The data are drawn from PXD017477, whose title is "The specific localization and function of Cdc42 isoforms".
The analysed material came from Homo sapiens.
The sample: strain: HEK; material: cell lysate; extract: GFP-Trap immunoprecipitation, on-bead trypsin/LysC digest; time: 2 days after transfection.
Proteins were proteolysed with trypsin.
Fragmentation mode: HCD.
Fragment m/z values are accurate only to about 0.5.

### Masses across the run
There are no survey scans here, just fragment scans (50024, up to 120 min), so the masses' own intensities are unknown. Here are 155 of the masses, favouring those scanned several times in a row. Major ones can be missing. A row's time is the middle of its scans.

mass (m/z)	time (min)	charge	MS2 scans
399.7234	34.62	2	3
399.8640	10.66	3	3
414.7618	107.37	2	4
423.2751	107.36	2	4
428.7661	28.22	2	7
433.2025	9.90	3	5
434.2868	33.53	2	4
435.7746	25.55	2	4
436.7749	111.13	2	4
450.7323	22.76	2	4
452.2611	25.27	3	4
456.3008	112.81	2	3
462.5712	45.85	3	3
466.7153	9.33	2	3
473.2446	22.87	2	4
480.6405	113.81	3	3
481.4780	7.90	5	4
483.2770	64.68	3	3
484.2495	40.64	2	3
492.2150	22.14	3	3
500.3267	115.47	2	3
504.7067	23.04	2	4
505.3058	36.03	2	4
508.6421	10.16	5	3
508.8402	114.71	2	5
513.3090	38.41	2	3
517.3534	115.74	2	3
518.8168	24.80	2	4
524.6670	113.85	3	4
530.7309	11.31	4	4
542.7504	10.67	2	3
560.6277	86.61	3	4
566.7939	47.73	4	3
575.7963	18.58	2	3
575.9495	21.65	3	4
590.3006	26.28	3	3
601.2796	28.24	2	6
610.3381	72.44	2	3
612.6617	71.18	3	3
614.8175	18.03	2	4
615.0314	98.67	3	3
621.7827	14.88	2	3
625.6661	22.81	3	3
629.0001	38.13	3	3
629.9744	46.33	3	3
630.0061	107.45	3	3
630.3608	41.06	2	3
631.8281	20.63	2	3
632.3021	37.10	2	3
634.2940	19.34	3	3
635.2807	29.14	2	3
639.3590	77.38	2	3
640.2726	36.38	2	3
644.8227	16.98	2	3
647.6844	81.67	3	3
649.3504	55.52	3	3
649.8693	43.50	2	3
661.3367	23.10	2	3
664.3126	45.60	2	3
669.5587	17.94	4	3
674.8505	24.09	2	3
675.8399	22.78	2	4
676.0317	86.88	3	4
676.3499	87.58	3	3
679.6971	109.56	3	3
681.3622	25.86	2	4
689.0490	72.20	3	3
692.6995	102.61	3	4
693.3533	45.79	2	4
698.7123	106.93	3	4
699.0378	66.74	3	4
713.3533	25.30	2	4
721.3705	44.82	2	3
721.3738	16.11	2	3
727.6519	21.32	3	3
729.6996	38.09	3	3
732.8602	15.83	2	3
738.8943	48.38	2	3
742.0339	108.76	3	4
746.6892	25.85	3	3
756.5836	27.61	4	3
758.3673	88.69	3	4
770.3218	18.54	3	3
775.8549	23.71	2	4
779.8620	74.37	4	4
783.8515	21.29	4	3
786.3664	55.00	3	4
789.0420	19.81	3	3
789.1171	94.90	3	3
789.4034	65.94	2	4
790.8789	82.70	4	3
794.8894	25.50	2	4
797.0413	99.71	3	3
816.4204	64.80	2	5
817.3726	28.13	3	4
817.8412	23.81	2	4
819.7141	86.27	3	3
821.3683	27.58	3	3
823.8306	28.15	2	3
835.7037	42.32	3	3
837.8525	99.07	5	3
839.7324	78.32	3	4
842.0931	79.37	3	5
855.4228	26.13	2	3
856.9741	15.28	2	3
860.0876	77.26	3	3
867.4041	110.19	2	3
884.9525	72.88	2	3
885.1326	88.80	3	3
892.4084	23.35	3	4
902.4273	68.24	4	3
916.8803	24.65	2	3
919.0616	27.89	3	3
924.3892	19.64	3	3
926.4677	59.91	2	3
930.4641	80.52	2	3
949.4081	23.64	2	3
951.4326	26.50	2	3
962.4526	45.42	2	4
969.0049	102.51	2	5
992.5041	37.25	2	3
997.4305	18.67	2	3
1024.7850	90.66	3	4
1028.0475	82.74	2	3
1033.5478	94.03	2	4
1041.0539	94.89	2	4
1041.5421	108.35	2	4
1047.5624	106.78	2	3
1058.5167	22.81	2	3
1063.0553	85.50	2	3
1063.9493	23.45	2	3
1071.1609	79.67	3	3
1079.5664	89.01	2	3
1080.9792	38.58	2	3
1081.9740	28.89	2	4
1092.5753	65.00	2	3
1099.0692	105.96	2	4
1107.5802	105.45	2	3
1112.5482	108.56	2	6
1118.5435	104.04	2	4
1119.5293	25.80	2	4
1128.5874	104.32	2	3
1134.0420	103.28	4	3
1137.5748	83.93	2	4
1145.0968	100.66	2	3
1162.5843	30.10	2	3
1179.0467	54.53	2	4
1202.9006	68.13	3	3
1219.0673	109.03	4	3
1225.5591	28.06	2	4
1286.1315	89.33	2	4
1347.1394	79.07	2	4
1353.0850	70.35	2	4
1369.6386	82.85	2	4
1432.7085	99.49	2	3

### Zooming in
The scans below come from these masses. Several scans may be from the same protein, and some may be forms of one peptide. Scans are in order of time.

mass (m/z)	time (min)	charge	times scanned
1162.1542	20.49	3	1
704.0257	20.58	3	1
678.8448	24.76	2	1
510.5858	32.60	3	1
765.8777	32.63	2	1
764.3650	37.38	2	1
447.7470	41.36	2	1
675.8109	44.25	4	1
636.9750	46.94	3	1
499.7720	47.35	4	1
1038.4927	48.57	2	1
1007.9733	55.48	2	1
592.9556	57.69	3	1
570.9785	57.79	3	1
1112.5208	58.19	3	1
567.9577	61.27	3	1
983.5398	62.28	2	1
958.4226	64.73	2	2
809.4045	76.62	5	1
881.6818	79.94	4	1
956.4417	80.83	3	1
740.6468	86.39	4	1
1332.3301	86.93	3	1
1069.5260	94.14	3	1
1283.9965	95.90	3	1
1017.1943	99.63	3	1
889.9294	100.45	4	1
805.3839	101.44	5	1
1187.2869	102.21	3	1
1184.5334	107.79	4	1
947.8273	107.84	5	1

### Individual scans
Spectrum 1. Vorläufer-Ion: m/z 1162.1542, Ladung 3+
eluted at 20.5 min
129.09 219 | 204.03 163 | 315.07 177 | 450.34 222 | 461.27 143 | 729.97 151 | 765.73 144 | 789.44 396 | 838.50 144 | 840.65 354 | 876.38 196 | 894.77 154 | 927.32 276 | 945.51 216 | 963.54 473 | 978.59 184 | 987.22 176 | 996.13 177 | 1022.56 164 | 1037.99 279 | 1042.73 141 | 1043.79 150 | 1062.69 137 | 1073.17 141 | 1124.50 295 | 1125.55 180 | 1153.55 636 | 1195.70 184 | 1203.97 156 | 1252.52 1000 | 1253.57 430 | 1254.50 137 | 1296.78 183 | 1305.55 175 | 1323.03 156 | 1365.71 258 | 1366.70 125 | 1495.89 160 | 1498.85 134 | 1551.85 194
Peak identities: y2 +GK (204.03), y4 +QE (461.27), y11 (1124.50), y12 +A (1195.70), y13 +G (1252.52), y14 +I (1365.71), y16 +GE (1551.85), y17++ +Q (840.65), b9 (789.44), b10 +S (876.38), b11 +S (963.54), b20++ (996.13), y1-H2O (129.09), y22-H2O++ (1153.55), b11-H2O (945.51), b20-H2O++ (987.22), b3 or y3-H2O (315.07), y11 13C (1125.55), y13 13C (1253.57), y14 13C (1366.70)
Likeliest peptide: KEGGGDSSASSPTEEEQEQGEIGACSDEGTAQEGK (90%)

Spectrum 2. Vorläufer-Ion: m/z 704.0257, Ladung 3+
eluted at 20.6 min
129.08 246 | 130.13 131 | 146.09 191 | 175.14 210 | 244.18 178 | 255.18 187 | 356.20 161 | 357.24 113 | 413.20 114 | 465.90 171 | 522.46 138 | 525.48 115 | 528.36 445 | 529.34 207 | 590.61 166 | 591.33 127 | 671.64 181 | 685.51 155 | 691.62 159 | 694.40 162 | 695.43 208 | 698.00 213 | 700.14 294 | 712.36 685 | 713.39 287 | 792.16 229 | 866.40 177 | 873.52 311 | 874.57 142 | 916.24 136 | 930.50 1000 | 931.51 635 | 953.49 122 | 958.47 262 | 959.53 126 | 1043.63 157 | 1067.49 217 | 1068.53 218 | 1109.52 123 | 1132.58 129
Peak identities: y1 +R (175.14), y8 (873.52), y9 +G (930.50), y9++ (465.90), y10 +L (1043.63), y10++ (522.46), y14++ (700.14), y16++ +PS (792.16), b3 +RQQ (413.20), b6 +DPS (712.36), b8 +PG (866.40), b9 +S (953.49), b10 +N (1067.49), b6-H2O (694.40), b10-H2O++ (525.48), a1 (129.08), b4 or y16+++ (528.36), precursor-H2O+++ (698.00), b6 13C (713.39), y8 13C (874.57), y9 13C (931.51)
Likeliest peptide: RQQDPSPGSNLGGGDDLKLR (99%)

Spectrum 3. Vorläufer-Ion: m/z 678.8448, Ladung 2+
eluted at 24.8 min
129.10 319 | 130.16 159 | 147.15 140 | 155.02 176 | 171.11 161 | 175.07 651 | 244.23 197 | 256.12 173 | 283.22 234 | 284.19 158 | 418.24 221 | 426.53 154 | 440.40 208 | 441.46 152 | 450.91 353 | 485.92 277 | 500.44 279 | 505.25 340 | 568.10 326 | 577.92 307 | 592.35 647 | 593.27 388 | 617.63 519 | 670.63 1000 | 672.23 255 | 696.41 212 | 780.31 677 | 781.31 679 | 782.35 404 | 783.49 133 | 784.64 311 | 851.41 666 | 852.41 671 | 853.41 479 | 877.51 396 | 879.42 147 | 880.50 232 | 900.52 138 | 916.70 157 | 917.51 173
Peak identities: y1 +K (147.15), y2 +P (244.23), y7 (853.41), b6 (780.31), b7 +A (851.41), y1-H2O (129.10), y7-H2O++ (418.24), precursor-NH3++ (670.63)
Likeliest peptide: ENFIYLADFPK (50%) / PREGPRADSSQR picked at isotope +1 (10%)

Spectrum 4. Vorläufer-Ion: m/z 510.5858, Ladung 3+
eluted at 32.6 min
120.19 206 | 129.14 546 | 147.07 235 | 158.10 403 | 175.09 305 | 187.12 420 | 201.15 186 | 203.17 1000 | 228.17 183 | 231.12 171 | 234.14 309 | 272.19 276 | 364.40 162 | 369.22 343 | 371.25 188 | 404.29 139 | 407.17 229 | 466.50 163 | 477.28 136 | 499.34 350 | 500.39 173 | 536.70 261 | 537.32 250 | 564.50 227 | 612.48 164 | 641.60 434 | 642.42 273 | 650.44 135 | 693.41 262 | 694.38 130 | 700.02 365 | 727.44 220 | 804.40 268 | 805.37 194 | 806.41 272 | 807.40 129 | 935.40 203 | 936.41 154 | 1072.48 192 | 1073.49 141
Peak identities: y1 +K (147.07), y2 +S (234.14), y4 +GI (404.29), y7 +GCE (693.41), y8 +L (806.41), y9 +E (935.40), y10 +H (1072.48), y10++ (536.70), y12++ +QV (650.44), y13++ +V (700.02), b2 +MV (231.12), b9++ (499.34), y1-H2O (129.14), a2 (203.17), y7 13C (694.38), y8 13C (807.40), y9 13C (936.41), y10 13C (1073.49)
Likeliest peptide: MVQVHELGCEGISK (90%)

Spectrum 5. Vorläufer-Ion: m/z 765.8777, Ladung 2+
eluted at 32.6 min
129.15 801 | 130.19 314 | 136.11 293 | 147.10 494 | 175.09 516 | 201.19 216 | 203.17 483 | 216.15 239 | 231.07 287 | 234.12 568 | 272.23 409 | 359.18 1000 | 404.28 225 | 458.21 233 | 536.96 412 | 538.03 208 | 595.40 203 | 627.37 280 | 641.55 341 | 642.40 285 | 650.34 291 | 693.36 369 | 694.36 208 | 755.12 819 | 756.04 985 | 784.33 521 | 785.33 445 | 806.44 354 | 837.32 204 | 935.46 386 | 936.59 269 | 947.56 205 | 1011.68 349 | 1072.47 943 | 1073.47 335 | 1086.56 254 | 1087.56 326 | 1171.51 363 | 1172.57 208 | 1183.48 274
Peak identities: y1 +K (147.10), y2 +S (234.12), y4 +GI (404.28), y7 +GCE (693.36), y8 +L (806.44), y9 +E (935.46), y10 +H (1072.47), y10++ (536.96), y11 +V (1171.51), y12++ +Q (650.34), b2 +MV (231.07), b3 +Q (359.18), b4 +V (458.21), b5 +H (595.40), b7 +EL (837.32), b11 (1183.48), y1-H2O (129.15), y2-H2O (216.15), a2 (203.17), precursor-H2O++ (756.04), y7 13C (694.36), y9 13C (936.59), y10 13C (1073.47), y11 13C (1172.57)
Likeliest peptide: MVQVHELGCEGISK picked at isotope +1 (90%)

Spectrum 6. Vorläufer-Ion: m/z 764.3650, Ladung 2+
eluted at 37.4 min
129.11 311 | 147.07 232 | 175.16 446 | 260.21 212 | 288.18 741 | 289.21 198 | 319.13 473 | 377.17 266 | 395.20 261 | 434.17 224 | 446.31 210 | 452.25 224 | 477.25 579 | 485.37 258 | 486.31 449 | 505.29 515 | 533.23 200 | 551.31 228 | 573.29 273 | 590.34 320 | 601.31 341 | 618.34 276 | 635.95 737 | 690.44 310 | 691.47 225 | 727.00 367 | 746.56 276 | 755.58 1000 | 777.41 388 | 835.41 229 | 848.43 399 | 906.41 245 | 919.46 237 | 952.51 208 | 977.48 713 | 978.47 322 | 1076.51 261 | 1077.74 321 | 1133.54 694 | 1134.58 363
Peak identities: y1 +R (175.16), y2 +L (288.18), y7 (835.41), y8 +A (906.41), y9 +A (977.48), y10 +V (1076.51), y11 +G (1133.54), y12++ +H (635.95), b3 +EQH (395.20), b4 +G (452.25), b5 +V (551.31), b3-H2O (377.17), b4-H2O (434.17), b5-H2O (533.23), precursor-H2O++ (755.58), y9 13C (978.47), y11 13C (1134.58)
Likeliest peptide: EQHGVAASCLEDLR (90%)

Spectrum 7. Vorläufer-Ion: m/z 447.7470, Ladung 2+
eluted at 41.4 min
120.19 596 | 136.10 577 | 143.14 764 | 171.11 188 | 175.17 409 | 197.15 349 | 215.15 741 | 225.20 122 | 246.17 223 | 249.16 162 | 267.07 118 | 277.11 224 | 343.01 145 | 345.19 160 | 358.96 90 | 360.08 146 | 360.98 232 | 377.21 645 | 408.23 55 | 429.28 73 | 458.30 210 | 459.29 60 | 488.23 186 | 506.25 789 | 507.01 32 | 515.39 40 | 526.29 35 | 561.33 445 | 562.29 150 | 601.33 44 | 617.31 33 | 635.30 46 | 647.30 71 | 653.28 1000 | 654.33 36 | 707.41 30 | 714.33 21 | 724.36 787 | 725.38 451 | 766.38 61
Peak identities: y1 +R (175.17), y3 +IG (345.19), y4 +I (458.30), y5 +C (561.33), y6 +Y (724.36), b2 +AV (171.11), y2-NH3 (215.15), y6-NH3 (707.41), a2 (143.14), a6 (635.30), imm(Y) (136.10), y4 13C (459.29), y5 13C (562.29), y6 13C (725.38)
Likeliest peptide: AVYCIIGR (90%)

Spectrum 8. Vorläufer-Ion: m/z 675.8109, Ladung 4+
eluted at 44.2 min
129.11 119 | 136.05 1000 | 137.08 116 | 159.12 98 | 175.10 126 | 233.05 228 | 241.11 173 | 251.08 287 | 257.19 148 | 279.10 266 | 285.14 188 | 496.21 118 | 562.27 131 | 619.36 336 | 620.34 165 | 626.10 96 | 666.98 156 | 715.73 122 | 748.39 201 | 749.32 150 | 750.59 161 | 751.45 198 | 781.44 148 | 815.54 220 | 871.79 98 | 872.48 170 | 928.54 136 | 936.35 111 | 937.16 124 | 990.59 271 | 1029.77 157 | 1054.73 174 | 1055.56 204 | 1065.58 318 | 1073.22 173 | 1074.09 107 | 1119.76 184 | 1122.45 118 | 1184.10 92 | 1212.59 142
Peak identities: y1 +R (175.10), y7 (781.44), y8 +F (928.54), y9 +H (1065.58), y10 +G (1122.45), y11++ +K (626.10), y14++ +ESY (815.54), y15++ +L (871.79), y16++ +E (936.35), y18++ +GE (1029.77), y19++ +S (1073.22), y19+++ (715.73), b2 +YD (279.10), y2-NH3 (257.19), y4-H2O (496.21), a2 (251.08), imm(Y) (136.05)
Likeliest peptide: YDYNSGEELESYKGHFGPIHCVR (90%)

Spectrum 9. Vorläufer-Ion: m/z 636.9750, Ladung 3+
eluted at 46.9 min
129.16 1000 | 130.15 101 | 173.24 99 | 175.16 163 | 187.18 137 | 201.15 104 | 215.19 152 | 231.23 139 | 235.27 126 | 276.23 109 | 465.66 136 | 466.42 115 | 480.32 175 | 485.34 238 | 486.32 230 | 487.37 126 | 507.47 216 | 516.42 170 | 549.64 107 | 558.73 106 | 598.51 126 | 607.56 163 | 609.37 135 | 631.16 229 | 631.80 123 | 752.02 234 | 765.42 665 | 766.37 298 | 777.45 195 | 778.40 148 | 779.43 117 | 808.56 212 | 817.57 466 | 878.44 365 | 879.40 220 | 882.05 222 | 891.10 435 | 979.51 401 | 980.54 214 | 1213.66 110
Peak identities: y1 +R (175.16), y4 +FGT (480.32), y5 +E (609.37), y7 +GV (765.42), y8 +I (878.44), y9 +T (979.51), y10++ +H (558.73), y11 +P (1213.66), y11++ (607.56), y14++ +ADC (752.02), y16++ +FM (891.10), b8++ (465.66), b9++ +T (516.42), y11-H2O++ (598.51), y16-H2O++ (882.05), b9-H2O++ (507.47), y2 or b2 (276.23), b15-H2O++ or y15-H2O++ (808.56), y15++ or b15++ (817.57), precursor-H2O+++ (631.16), y7 13C (766.37), y8 13C (879.40), y9 13C (980.54)
Likeliest peptide: KFMADCPHTIGVEFGTR (90%)

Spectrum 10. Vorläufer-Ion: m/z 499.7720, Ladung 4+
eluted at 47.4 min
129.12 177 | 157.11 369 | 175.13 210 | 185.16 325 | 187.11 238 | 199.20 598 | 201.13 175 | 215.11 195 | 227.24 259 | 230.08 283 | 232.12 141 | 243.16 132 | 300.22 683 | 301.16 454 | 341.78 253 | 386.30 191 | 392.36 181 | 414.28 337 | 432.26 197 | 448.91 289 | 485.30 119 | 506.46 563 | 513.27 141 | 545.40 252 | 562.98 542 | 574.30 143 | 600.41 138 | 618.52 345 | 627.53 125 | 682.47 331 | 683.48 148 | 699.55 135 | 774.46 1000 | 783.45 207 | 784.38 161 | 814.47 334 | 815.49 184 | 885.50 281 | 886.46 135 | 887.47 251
Peak identities: y1 +R (175.13), y3 +KE (432.26), y4 +L (545.40), y5 +H (682.47), y5++ (341.78), y6 +T (783.45), y6++ (392.36), y7++ +L (448.91), y8++ +D (506.46), y9++ +L (562.98), b2 +TQ (230.08), b4 +AI (414.28), b5 +V (513.27), y1-H2O (157.11), a4 (386.30), a5 (485.30), y5 13C (683.48)
Likeliest peptide: TQAIVCQQLDLTHLKER (90%)

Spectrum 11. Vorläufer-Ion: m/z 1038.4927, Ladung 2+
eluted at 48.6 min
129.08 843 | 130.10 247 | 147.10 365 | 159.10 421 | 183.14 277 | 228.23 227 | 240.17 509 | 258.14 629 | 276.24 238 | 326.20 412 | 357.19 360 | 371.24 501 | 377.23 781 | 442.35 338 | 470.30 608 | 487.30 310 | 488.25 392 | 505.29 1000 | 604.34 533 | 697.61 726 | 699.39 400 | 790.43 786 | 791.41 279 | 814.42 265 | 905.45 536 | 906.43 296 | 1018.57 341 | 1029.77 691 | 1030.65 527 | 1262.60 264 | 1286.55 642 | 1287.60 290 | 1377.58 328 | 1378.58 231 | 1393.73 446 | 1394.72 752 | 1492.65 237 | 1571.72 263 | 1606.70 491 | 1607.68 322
Peak identities: y1 +K (147.10), y2 +E (276.24), y3 +T (377.23), y4 +Q (505.29), y5 +V (604.34), y6 +W (790.43), y7 +D (905.45), y8 +I (1018.57), y10 +ED (1262.60), y11 +D (1377.58), y12 +D (1492.65), y13 +N (1606.70), b2 +KE (258.14), b3 +L (371.24), b4 +V (470.30), b6 +ND (699.39), b7 +D (814.42), b11 (1286.55), b13 +WV (1571.72), y1-H2O (129.08), y4-H2O (487.30), y4-NH3 (488.25), b2-H2O (240.17), a4 (442.35), precursor-H2O++ (1029.77), imm(W) (159.10), y6 13C (791.41), y7 13C (906.43), b11 13C (1287.60), y11 13C (1378.58), y13 13C (1607.68)
Likeliest peptide: KELVNDDEDIDWVQTEK (99%)

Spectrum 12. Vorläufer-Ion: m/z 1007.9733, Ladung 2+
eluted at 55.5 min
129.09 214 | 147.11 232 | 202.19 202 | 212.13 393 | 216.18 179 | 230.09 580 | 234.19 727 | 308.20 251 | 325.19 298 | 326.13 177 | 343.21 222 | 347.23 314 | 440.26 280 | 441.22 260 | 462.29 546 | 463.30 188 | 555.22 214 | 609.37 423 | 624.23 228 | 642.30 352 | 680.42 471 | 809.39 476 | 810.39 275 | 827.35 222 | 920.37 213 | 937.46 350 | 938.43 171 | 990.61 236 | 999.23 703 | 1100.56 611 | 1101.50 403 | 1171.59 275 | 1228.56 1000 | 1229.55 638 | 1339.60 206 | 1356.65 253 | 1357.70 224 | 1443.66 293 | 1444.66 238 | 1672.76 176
Peak identities: y1 +K (147.11), y2 +S (234.19), y3 +I (347.23), y4 +D (462.29), y5 +F (609.37), y6 +A (680.42), y7 +E (809.39), y8 +Q (937.46), y9 +Y (1100.56), y10 +A (1171.59), y11 +G (1228.56), y12 +Q (1356.65), y13 +S (1443.66), y15 +DN (1672.76), b2 +QT (230.09), b3 +I (343.21), y1-H2O (129.09), y2-H2O (216.18), y8-NH3 (920.37), y12-NH3 (1339.60), b2-H2O (212.13), b3-H2O (325.19), b4-H2O (440.26), b5-NH3 (555.22), b6-NH3 (642.30), b8-NH3 (827.35), a2 (202.19), precursor-H2O++ (999.23), y4 13C (463.30), y7 13C (810.39), y8 13C (938.43), y9 13C (1101.50), y11 13C (1229.55), y12 13C (1357.70), y13 13C (1444.66)
Likeliest peptide: QTIDNSQGAYQEAFDISK (99%)

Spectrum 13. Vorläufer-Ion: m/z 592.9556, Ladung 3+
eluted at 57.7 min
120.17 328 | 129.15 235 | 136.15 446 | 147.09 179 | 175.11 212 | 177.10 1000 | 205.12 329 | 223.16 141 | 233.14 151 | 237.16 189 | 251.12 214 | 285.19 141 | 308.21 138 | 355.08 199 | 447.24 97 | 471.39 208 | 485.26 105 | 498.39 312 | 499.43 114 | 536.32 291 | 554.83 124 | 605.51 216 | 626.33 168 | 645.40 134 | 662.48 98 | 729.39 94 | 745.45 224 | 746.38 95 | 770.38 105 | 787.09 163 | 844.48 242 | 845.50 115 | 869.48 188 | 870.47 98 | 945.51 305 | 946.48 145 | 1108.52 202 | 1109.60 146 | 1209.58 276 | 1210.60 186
Peak identities: y1 +K (147.09), y4 +PVK (471.39), y6 +EE (729.39), y7 +D (844.48), y8 +T (945.51), y9 +Y (1108.52), y9++ (554.83), y10 +T (1209.58), y10++ (605.51), y13++ +CFI (787.09), b2 +GF (205.12), b3 +C (308.21), y1-H2O (129.15), a2 (177.10), imm(F) (120.17), imm(Y) (136.15), y7 13C (845.50), y8 13C (946.48), y9 13C (1109.60), y10 13C (1210.60)
Likeliest peptide: GFCFITYTDEEPVKK (90%)

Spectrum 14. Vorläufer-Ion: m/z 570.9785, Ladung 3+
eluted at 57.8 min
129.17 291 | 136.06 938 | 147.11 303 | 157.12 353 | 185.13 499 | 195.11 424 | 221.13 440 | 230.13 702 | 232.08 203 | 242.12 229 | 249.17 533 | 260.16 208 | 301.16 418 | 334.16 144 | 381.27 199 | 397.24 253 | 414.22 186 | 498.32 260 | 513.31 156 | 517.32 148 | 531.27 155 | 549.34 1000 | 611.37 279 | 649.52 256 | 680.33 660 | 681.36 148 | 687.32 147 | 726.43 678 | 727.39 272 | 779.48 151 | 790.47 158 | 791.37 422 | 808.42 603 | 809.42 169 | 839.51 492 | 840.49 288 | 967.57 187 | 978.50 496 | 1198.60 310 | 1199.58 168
Compared with scan 10, the neutral mass is about 285.15 Da lighter. Recurring here: scan 10's b2, b4 and b5. Moved by the same mass: that scan's y3 to 147.11 (y1 here), y4 to 260.16 (y2 here), y5 to 397.24 (y3 here), y6 to 498.32 (y4 here).
Peak identities: y1 +K (147.11), y2 +L (260.16), y3 +H (397.24), y4 +T (498.32), y5 +L (611.37), y6 +D (726.43), y7 +L (839.51), y8 +Q (967.57), y10 +CQ (1198.60), y11++ +V (649.52), b2 +TQ (230.13), b3 +A (301.16), b4 +I (414.22), b5 +V (513.31), y1-H2O (129.17), y2-H2O (242.12), y6 13C (727.39), y7 13C (840.49), y10 13C (1199.58)
Likeliest peptide: TQAIVCQQLDLTHLK (90%)

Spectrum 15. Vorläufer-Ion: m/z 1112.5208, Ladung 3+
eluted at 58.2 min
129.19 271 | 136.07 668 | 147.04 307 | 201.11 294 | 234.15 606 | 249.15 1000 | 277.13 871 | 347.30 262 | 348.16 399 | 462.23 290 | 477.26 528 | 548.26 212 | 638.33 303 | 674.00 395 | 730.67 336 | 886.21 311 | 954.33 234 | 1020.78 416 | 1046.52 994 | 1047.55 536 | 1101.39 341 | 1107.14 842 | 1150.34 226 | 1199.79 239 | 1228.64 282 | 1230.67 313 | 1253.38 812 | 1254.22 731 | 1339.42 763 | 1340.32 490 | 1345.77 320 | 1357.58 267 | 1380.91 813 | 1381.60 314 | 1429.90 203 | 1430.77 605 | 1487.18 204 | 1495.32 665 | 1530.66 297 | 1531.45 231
Compared with scan 12, the neutral mass is about 1320.61 Da heavier. The peaks in common include that scan's y1, y2, y3, y4 and y11.
Peak identities: y1 +K (147.04), y2 +S (234.15), y3 +I (347.30), y4 +D (462.23), y11 (1228.64), y20++ (1150.34), y25++ (1380.91), y26++ +V (1429.90), y28++ +AE (1530.66), y28+++ (1020.78), b2 +YL (277.13), b3 +A (348.16), b4 +E (477.26), b22++ (1199.79), b24+++ +QE (886.21), b27++ +AFD (1495.32), y1-H2O (129.19), a2 (249.15), a5 (548.26), imm(Y) (136.07)
Likeliest peptide: YLAEVACGDDRKQTIDNSQGAYQEAFDISK (90%)

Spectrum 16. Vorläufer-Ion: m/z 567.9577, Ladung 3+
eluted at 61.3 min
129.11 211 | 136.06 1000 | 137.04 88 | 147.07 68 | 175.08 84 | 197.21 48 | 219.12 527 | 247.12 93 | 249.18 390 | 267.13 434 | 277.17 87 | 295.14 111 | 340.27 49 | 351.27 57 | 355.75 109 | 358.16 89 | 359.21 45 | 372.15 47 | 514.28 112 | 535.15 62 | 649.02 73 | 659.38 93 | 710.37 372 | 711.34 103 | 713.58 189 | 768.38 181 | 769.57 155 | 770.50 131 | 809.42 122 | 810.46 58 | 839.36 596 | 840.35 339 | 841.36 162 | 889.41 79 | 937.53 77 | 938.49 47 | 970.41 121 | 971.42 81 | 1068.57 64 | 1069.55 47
Peak identities: y1 +K (147.07), y3 +CT (351.27), y4 +Y (514.28), y6 +PV (710.37), y6++ (355.75), y7 +V (809.42), y8 +K (937.53), y9 +M (1068.57), y11++ +EV (649.02), y12++ +E (713.58), b2 +YL (277.17), y1-H2O (129.11), a2 (249.18), imm(Y) (136.06), y6 13C (711.34), y7 13C (810.46), y8 13C (938.49), y9 13C (1069.55)
Likeliest peptide: YLEEVMKVPVYCTK (90%)

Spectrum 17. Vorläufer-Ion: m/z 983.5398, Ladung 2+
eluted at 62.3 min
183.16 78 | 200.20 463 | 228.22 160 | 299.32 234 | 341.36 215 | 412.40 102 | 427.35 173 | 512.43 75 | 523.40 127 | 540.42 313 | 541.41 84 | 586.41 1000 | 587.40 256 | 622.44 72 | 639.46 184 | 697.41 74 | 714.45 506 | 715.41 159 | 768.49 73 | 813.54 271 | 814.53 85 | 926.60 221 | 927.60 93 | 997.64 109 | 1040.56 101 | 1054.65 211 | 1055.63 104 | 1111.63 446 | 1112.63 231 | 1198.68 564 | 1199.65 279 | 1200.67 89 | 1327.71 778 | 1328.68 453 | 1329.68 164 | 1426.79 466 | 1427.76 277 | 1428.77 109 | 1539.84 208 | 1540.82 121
Peak identities: none made
Likeliest peptide: unknown

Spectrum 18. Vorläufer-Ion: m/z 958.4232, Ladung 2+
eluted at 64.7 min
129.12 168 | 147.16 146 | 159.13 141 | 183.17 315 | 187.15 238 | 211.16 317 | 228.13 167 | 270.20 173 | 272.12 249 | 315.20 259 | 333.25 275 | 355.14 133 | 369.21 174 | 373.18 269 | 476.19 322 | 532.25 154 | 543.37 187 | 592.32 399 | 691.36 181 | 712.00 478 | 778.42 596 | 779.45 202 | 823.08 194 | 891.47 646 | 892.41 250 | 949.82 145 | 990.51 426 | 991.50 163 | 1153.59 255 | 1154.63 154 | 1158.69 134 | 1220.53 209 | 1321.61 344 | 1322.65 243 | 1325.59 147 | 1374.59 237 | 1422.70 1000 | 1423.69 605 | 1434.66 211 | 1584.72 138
Peak identities: y5 (592.32), y6 +V (691.36), y7 +S (778.42), y8 +L (891.47), y9 +V (990.51), y10 +Y (1153.59), y12 +GD (1325.59), y13 +P (1422.70), y13++ (712.00), b3-H2O (272.12), b4-H2O (373.18), b5-H2O (476.19), y7 13C (779.45), y8 13C (892.41), y9 13C (991.50), y10 13C (1154.63), y13 13C (1423.69)
Likeliest peptide: DSSTCPGDYVLSVSENSR (90%)

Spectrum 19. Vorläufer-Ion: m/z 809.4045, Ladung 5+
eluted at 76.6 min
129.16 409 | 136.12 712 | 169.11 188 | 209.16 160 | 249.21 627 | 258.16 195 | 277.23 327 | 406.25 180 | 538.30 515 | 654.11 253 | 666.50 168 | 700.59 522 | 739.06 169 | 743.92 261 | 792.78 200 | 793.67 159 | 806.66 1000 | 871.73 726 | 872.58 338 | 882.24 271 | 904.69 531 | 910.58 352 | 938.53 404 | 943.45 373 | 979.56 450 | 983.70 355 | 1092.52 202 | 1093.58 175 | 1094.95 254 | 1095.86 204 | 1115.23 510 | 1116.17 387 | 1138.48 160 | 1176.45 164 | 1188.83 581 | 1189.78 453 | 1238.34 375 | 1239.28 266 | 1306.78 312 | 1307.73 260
Peak identities: y4 (538.30), y5 +K (666.50), y20++ (1115.23), y20+++ (743.92), y21++ +F (1188.83), y21+++ (792.78), y22++ +V (1238.34), y23++ +H (1306.78), y23+++ (871.73), y29+++ (1094.95), b2 +LY (277.23), b3 +E (406.25), b9 (1092.52), a2 (249.21), imm(Y) (136.12), b9 13C (1093.58)
Likeliest peptide: LYELNKDSELLIHVFPCVPERPGM[+15.9949]PCPGED[-18.0106]KSIYR (15%) / LYELNKDSELLIHVFPCVPE[-18.0106]RPGM[+15.9949]PCPGEDKSIYR (10%) / LYELNKDSELLIHVFPCVPERPGM[+15.9949]PCPGE[-18.0106]DKSIYR (10%)

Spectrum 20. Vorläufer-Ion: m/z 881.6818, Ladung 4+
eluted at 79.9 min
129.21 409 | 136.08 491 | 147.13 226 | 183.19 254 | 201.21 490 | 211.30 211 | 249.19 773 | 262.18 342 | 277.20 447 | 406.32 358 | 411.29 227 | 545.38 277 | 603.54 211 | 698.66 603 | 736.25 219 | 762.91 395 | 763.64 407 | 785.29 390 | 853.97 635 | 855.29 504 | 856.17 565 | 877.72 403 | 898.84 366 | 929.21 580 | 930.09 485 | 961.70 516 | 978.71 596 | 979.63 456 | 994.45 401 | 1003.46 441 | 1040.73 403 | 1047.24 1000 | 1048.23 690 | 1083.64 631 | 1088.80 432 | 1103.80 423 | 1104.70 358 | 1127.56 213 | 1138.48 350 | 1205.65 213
Peak identities: y1 +K (147.13), y2 +D (262.18), y5 +PGE (545.38), y16++ (855.29), y17++ +F (929.21), y18++ +V (978.71), y19++ +H (1047.24), y19+++ (698.66), y20++ +I (1103.80), y20+++ (736.25), b2 +LY (277.20), b3 +E (406.32), b10 (1205.65), b10++ (603.54), a2 (249.19), imm(Y) (136.08)
Likeliest peptide: LYELNKDSELLIHVFPCVPE[-18.0106]RPGM[+15.9949]PCPGEDK (30%)

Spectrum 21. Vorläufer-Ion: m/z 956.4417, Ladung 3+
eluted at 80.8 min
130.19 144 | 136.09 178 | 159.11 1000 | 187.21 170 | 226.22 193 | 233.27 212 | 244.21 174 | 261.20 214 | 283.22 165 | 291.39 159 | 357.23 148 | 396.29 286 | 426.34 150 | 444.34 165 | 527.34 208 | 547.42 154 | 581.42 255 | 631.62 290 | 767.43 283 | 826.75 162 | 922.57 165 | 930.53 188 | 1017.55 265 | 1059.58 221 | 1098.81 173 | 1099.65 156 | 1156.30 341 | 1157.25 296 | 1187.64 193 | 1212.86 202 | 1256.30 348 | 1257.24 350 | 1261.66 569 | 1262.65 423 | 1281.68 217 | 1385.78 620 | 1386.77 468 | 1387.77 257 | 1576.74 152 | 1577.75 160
Peak identities: y6 (547.42), y8 +GY (767.43), y9 +Y (930.53), y10 +S (1017.55), y12 +PF (1261.66), y12++ (631.62), y15 +GEE (1576.74), y21++ (1098.81), y22++ +D (1156.30), y23++ +L (1212.86), y24++ +S (1256.30), b3 +IGW (357.23), b4 +S (444.34), y1-NH3 (130.19), b4-H2O (426.34), imm(Y) (136.09), imm(W) (159.11), y12 13C (1262.65), y15 13C (1577.75)
Likeliest peptide: IGWSLDSCSTQLGEEPFSYGYGGTGKK (90%)

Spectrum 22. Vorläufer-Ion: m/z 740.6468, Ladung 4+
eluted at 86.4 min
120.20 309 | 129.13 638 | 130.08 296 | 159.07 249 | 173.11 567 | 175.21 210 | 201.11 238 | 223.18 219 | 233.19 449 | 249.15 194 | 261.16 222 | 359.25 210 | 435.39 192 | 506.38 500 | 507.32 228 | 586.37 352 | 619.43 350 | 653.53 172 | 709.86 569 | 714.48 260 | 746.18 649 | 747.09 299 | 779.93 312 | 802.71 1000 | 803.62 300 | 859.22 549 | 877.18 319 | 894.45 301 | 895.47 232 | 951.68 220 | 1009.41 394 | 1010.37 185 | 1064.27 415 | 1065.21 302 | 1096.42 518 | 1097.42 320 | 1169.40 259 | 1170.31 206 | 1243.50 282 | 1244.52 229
Peak identities: y3++ +AVK (159.07), y8 (894.45), y9 +D (1009.41), y10 +S (1096.42), y11 +F (1243.50), b9 (951.68), b15++ (746.18), b16++ +I (802.71), b17++ +I (859.22), y1-H2O (129.13), imm(F) (120.20), y9 13C (1010.37), y10 13C (1097.42), y11 13C (1244.52)
Likeliest peptide: GIKPVTLELGGKSPLIIFSDCDMNNAVK (90%)

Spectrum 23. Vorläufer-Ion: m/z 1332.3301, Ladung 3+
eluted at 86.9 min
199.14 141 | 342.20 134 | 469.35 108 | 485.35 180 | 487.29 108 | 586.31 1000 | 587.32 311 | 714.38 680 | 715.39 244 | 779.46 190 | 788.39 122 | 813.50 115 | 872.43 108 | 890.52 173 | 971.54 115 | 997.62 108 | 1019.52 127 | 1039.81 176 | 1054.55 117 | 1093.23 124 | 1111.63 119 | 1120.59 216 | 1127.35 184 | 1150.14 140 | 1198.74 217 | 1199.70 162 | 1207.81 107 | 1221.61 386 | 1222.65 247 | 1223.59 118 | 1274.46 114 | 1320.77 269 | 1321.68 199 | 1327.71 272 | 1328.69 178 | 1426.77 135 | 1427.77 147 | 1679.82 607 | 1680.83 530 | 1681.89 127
Peak identities: y5 (487.29), y8 +AET (788.39), y10 +CQ (1019.52), y11 +T (1120.59), y12 +T (1221.61), y13 +V (1320.77), b2 +VV (199.14), b5 +GQT (485.35), b6 +T (586.31), b7++ +P (342.20), y5-H2O (469.35), b23-H2O++ (1207.81), b6 13C (587.32), y12 13C (1222.65), y13 13C (1321.68)
Likeliest peptide: VVGQTTPESFEKAPQVTESIESSELVTTCQAETLAGVK picked at isotope +1 (20%) / VVGQTTPESFEKAPQ[+0.9840]VTESIESSELVTTCQAETLAGVK (20%) / VVGQ[+0.9840]TTPESFEKAPQVTESIESSELVTTCQAETLAGVK (10%)

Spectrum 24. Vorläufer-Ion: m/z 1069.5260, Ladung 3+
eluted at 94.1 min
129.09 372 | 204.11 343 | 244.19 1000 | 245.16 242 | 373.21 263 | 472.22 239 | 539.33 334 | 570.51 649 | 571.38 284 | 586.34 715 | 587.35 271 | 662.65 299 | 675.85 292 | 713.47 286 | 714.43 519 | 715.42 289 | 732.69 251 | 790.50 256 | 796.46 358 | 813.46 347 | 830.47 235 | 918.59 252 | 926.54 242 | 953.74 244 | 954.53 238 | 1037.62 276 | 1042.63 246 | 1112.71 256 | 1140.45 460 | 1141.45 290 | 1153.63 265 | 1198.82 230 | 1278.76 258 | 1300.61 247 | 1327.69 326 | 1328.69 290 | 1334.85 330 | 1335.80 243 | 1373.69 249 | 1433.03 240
Peak identities: none made
Likeliest peptide: no peptide assigned

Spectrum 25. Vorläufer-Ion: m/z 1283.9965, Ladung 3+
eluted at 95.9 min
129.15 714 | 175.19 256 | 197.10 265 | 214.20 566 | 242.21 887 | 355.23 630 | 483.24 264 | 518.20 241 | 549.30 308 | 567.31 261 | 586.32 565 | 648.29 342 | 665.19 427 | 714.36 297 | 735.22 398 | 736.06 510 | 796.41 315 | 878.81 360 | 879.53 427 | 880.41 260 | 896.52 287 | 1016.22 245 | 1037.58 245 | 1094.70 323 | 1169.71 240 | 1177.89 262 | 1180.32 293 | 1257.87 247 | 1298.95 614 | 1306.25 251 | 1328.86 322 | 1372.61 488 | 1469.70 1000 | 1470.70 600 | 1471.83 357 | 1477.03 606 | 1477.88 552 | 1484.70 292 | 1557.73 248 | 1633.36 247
Peak identities: y11 (1180.32), y20++ (1016.22), y27++ (1372.61), b2 +QL (242.21), b3 +L (355.23), b4 +Q (483.24), b8 (896.52), b15++ (796.41), y1-H2O (129.15), b5-NH3 (567.31), b8-NH3 (879.53), a2 (214.20), b8-NH3 13C (880.41)
Likeliest peptide: QLLQTVNVPIIDGAKEVSSLEGSPPPCLGQEEAVCTK (90%)

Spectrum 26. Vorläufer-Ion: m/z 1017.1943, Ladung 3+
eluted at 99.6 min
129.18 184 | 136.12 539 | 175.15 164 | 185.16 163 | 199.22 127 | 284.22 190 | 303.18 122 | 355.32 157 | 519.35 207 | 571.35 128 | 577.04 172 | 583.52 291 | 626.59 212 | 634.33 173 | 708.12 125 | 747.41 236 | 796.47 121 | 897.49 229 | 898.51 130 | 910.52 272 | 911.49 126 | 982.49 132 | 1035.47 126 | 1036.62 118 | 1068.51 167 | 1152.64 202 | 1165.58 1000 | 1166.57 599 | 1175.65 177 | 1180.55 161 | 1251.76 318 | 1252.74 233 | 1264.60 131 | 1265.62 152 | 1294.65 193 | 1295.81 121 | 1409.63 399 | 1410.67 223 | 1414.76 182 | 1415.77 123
Peak identities: y1 +R (175.15), y2 +Q (303.18), y5 +DSE (634.33), y6 +L (747.41), y7 +Y (910.52), y9 +SA (1068.51), y10 +P (1165.58), y10++ (583.52), y11 +E (1294.65), y12 +D (1409.63), b3 +VAL (284.22), b4 +A (355.32), b6 +LC (571.35), b12 (1152.64), b12++ (577.04), b13 +V (1251.76), b13++ (626.59), b14 +Y (1414.76), b14++ (708.12), b20++ (1035.47), b19-H2O++ (982.49), y4 or b11++ (519.35), imm(Y) (136.12), y7 13C (911.49), y10 13C (1166.57), b13 13C (1252.74), y11 13C (1295.81), y12 13C (1410.67), b14 13C (1415.77)
Likeliest peptide: VALALCLGKPADVYLIDEPSAYLDSEQR (90%)

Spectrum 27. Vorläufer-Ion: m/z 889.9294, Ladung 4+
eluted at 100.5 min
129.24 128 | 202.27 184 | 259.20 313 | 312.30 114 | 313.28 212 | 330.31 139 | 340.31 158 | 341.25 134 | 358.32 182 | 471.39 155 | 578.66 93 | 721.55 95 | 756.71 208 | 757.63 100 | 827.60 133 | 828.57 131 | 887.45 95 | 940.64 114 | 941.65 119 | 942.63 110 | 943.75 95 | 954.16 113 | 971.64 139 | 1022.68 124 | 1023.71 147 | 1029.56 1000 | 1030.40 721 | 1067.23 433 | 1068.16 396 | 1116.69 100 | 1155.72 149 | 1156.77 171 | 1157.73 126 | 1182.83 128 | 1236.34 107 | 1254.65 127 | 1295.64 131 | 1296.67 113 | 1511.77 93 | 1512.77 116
Peak identities: y9 (1022.68), y11 +SW (1295.64), y22++ (1236.34), y25+++ +LFQ (954.16), y27+++ +PE (1029.56), y28+++ +L (1067.23), b2 +SN (202.27), b3 +G (259.20), b4 +V (358.32), b5 +L (471.39), y1-H2O (129.24), b4-H2O (340.31), b9-NH3 (940.64), a4 (330.31), y11 13C (1296.67)
Likeliest peptide: SNGVLPELFQCHGTADELVLHSWAEETNSMLK picked at isotope +1 (90%)

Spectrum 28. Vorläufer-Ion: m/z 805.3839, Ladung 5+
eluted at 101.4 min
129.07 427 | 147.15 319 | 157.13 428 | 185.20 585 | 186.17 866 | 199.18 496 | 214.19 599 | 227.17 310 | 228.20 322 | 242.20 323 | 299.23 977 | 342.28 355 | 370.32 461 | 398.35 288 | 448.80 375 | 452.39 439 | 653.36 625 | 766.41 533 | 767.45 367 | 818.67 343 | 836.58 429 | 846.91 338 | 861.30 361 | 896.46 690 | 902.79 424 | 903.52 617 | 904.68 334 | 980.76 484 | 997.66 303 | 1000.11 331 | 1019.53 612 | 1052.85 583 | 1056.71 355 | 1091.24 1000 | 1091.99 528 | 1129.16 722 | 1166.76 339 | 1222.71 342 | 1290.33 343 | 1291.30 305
Peak identities: y1 +K (147.15), y7 (653.36), y8 +L (766.41), y9 +H (903.52), y9++ (452.39), y15++ (836.58), y18++ +SCH (1000.11), y19++ +I (1056.71), y24++ (1290.33), y28+++ (980.76), y30+++ +TD (1052.85), y31+++ +D (1091.24), b2 +LA (185.20), b3 +N (299.23), b4 +V (398.35), a2 (157.13), y9 13C (904.68)
Likeliest peptide: LANVQLLDTDGGFVHSDGAISCHDMFDFLHLTGGGYAK picked at isotope +1 (90%)

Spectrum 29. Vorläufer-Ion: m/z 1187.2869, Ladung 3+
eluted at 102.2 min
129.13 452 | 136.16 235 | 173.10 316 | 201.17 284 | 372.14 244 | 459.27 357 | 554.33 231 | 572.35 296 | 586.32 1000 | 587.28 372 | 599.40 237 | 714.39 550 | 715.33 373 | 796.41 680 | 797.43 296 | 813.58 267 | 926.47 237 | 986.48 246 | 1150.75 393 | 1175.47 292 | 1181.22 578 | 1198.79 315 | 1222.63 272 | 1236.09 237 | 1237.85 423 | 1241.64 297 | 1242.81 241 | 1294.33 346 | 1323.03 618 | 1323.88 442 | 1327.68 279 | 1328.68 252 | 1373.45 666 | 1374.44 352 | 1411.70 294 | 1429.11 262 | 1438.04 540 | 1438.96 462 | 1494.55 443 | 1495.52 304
Peak identities: y24++ (1323.03), y26++ +ET (1438.04), y27++ +L (1494.55), b2 +TV (201.17), b4 +EE (459.27), b5 +L (572.35), b11 (1198.79), b12 +Q(deam) (1327.68), y1-H2O (129.13), b5-H2O (554.33), b7-H2O (796.41), a2 (173.10), b7-H2O 13C (797.43), b12 13C (1328.68)
Likeliest peptide: TVEELLETGLIQ(deam)VATKEEELNAIRTENSSLTK (35%) / TVEELLETGLIQVATKEEELNAIRTENSSLTK picked at isotope +1 (20%) / TVEELLETGLIQVATKEEELN(deam)AIRTENSSLTK (15%) / TVEELLETGLIQVATKEEELNAIRTEN(deam)SSLTK (10%)

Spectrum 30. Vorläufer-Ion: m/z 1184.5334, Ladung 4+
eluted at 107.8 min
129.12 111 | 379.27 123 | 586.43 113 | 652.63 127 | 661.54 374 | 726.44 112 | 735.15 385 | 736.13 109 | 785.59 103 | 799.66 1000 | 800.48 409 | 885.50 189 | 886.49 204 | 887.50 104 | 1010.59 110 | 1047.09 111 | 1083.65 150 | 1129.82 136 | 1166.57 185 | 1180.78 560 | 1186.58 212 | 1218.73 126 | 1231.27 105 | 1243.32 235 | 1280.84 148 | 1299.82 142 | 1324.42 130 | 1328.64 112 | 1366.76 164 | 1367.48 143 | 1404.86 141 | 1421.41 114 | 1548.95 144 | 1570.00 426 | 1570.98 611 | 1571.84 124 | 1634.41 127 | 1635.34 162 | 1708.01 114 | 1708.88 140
Peak identities: none made
Likeliest peptide: not identified

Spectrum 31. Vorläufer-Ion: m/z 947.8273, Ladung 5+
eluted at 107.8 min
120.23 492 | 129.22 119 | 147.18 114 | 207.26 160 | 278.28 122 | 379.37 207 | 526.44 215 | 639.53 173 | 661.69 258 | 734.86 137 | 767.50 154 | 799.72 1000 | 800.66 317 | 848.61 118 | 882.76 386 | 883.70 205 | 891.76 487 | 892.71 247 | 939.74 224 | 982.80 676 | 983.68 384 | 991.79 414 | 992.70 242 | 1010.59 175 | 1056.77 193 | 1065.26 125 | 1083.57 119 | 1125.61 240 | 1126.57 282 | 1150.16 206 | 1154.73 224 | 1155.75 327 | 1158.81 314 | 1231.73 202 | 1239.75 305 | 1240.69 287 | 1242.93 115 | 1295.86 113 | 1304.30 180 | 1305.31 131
Peak identities: y1 +K (147.18), y2 +M (278.28), y3 +T (379.37), y4 +F (526.44), y5 +L (639.53), y6 +Q (767.50), y8 +NE (1010.59), y9 +D (1125.61), y19++ (1154.73), y21++ +GL (1239.75), y22++ +E (1304.30), b9 (1083.57), b11++ +TH (661.69), b12++ +F (734.86), b13++ +E (799.72), b15++ +PS (891.76), b17++ +IS (991.79), b18++ +F (1065.26), b23+++ (882.76), b29+++ (1126.57), b32+++ +SFD (1242.93), y1-H2O (129.22), a2 (207.26), imm(F) (120.23)
Likeliest peptide: AYYRGDIMITHFEPSISFEGLCNEVRD[-18.0106]M[+15.9949]CSFDNEQLFTMK (15%) / AYYRGDIMITHFEPSISFEGLCNEVRDM[+15.9949]CS[-18.0106]FDNEQLFTMK (10%) / AYYRGDIMITHFEPSISFEGLCNE[-18.0106]VRDM[+15.9949]CSFDNEQLFTMK (5%)

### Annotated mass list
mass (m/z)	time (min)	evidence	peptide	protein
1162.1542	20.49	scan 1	KEGGGDSSASSPTEEEQEQGEIGACSDEGTAQEGK	MARCKSL1
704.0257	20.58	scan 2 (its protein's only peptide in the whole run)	RQQDPSPGSNLGGGDDLKLR	CBFB (rests on one peptide)
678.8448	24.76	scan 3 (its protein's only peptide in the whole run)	ENFIYLADFPK (uncertain)	CATSPERG, if the peptide is right (rests on one peptide)
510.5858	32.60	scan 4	MVQVHELGCEGISK	SEC23A
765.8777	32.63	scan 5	MVQVHELGCEGISK picked at isotope +1	SEC23A
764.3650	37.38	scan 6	EQHGVAASCLEDLR	DFFA
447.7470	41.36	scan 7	AVYCIIGR	NUP93
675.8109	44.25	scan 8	YDYNSGEELESYKGHFGPIHCVR	STRAP
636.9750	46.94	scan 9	KFMADCPHTIGVEFGTR	RAB14
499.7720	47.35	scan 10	TQAIVCQQLDLTHLKER	ABCE1
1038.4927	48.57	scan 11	KELVNDDEDIDWVQTEK	PRKCI
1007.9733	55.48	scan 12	QTIDNSQGAYQEAFDISK	YWHAQ
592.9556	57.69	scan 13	GFCFITYTDEEPVKK	HNRNPDL
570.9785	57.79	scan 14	TQAIVCQQLDLTHLK	ABCE1
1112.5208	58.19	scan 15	YLAEVACGDDRKQTIDNSQGAYQEAFDISK	YWHAQ
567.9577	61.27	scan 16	YLEEVMKVPVYCTK	PGM3
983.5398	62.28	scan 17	unknown	-
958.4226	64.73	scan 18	DSSTCPGDYVLSVSENSR	CRKL
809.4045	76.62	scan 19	LYELNKDSELLIHVFPCVPERPGM[+15.9949]PCPGED[-18.0106]KSIYR (only a guess)	PRKCI, if the peptide is right
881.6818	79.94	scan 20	LYELNKDSELLIHVFPCVPE[-18.0106]RPGM[+15.9949]PCPGEDK (only a guess)	PRKCI, if the peptide is right
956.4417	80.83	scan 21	IGWSLDSCSTQLGEEPFSYGYGGTGKK	HNRNPUL1
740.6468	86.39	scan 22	GIKPVTLELGGKSPLIIFSDCDMNNAVK	ALDH9A1
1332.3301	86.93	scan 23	VVGQTTPESFEKAPQVTESIESSELVTTCQAETLAGVK picked at isotope +1 (only a guess)	AKAP12, if the peptide is right
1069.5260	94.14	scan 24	unknown	-
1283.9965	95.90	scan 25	QLLQTVNVPIIDGAKEVSSLEGSPPPCLGQEEAVCTK	AKAP12
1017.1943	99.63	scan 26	VALALCLGKPADVYLIDEPSAYLDSEQR	ABCE1
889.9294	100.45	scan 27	SNGVLPELFQCHGTADELVLHSWAEETNSMLK picked at isotope +1	LYPLAL1
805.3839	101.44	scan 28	LANVQLLDTDGGFVHSDGAISCHDMFDFLHLTGGGYAK picked at isotope +1	PAFAH1B2
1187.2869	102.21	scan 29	TVEELLETGLIQ(deam)VATKEEELNAIRTENSSLTK (only a guess)	KTN1, if the peptide is right
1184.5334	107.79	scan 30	unknown	-
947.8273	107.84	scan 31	AYYRGDIMITHFEPSISFEGLCNEVRD[-18.0106]M[+15.9949]CSFDNEQLFTMK (only a guess)	PRKCI, if the peptide is right

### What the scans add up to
- Scans 10, 14 and 26: 3 peptides of ATP-binding cassette sub-family E member 1 (ABCE1, P61221). These scans cover residues 196-212 and 470-497 of its 599 residues.
- Scans 12 and 15: 2 peptides of 14-3-3 protein theta (YWHAQ, P27348). These scans cover residues 128-157 of its 245 residues.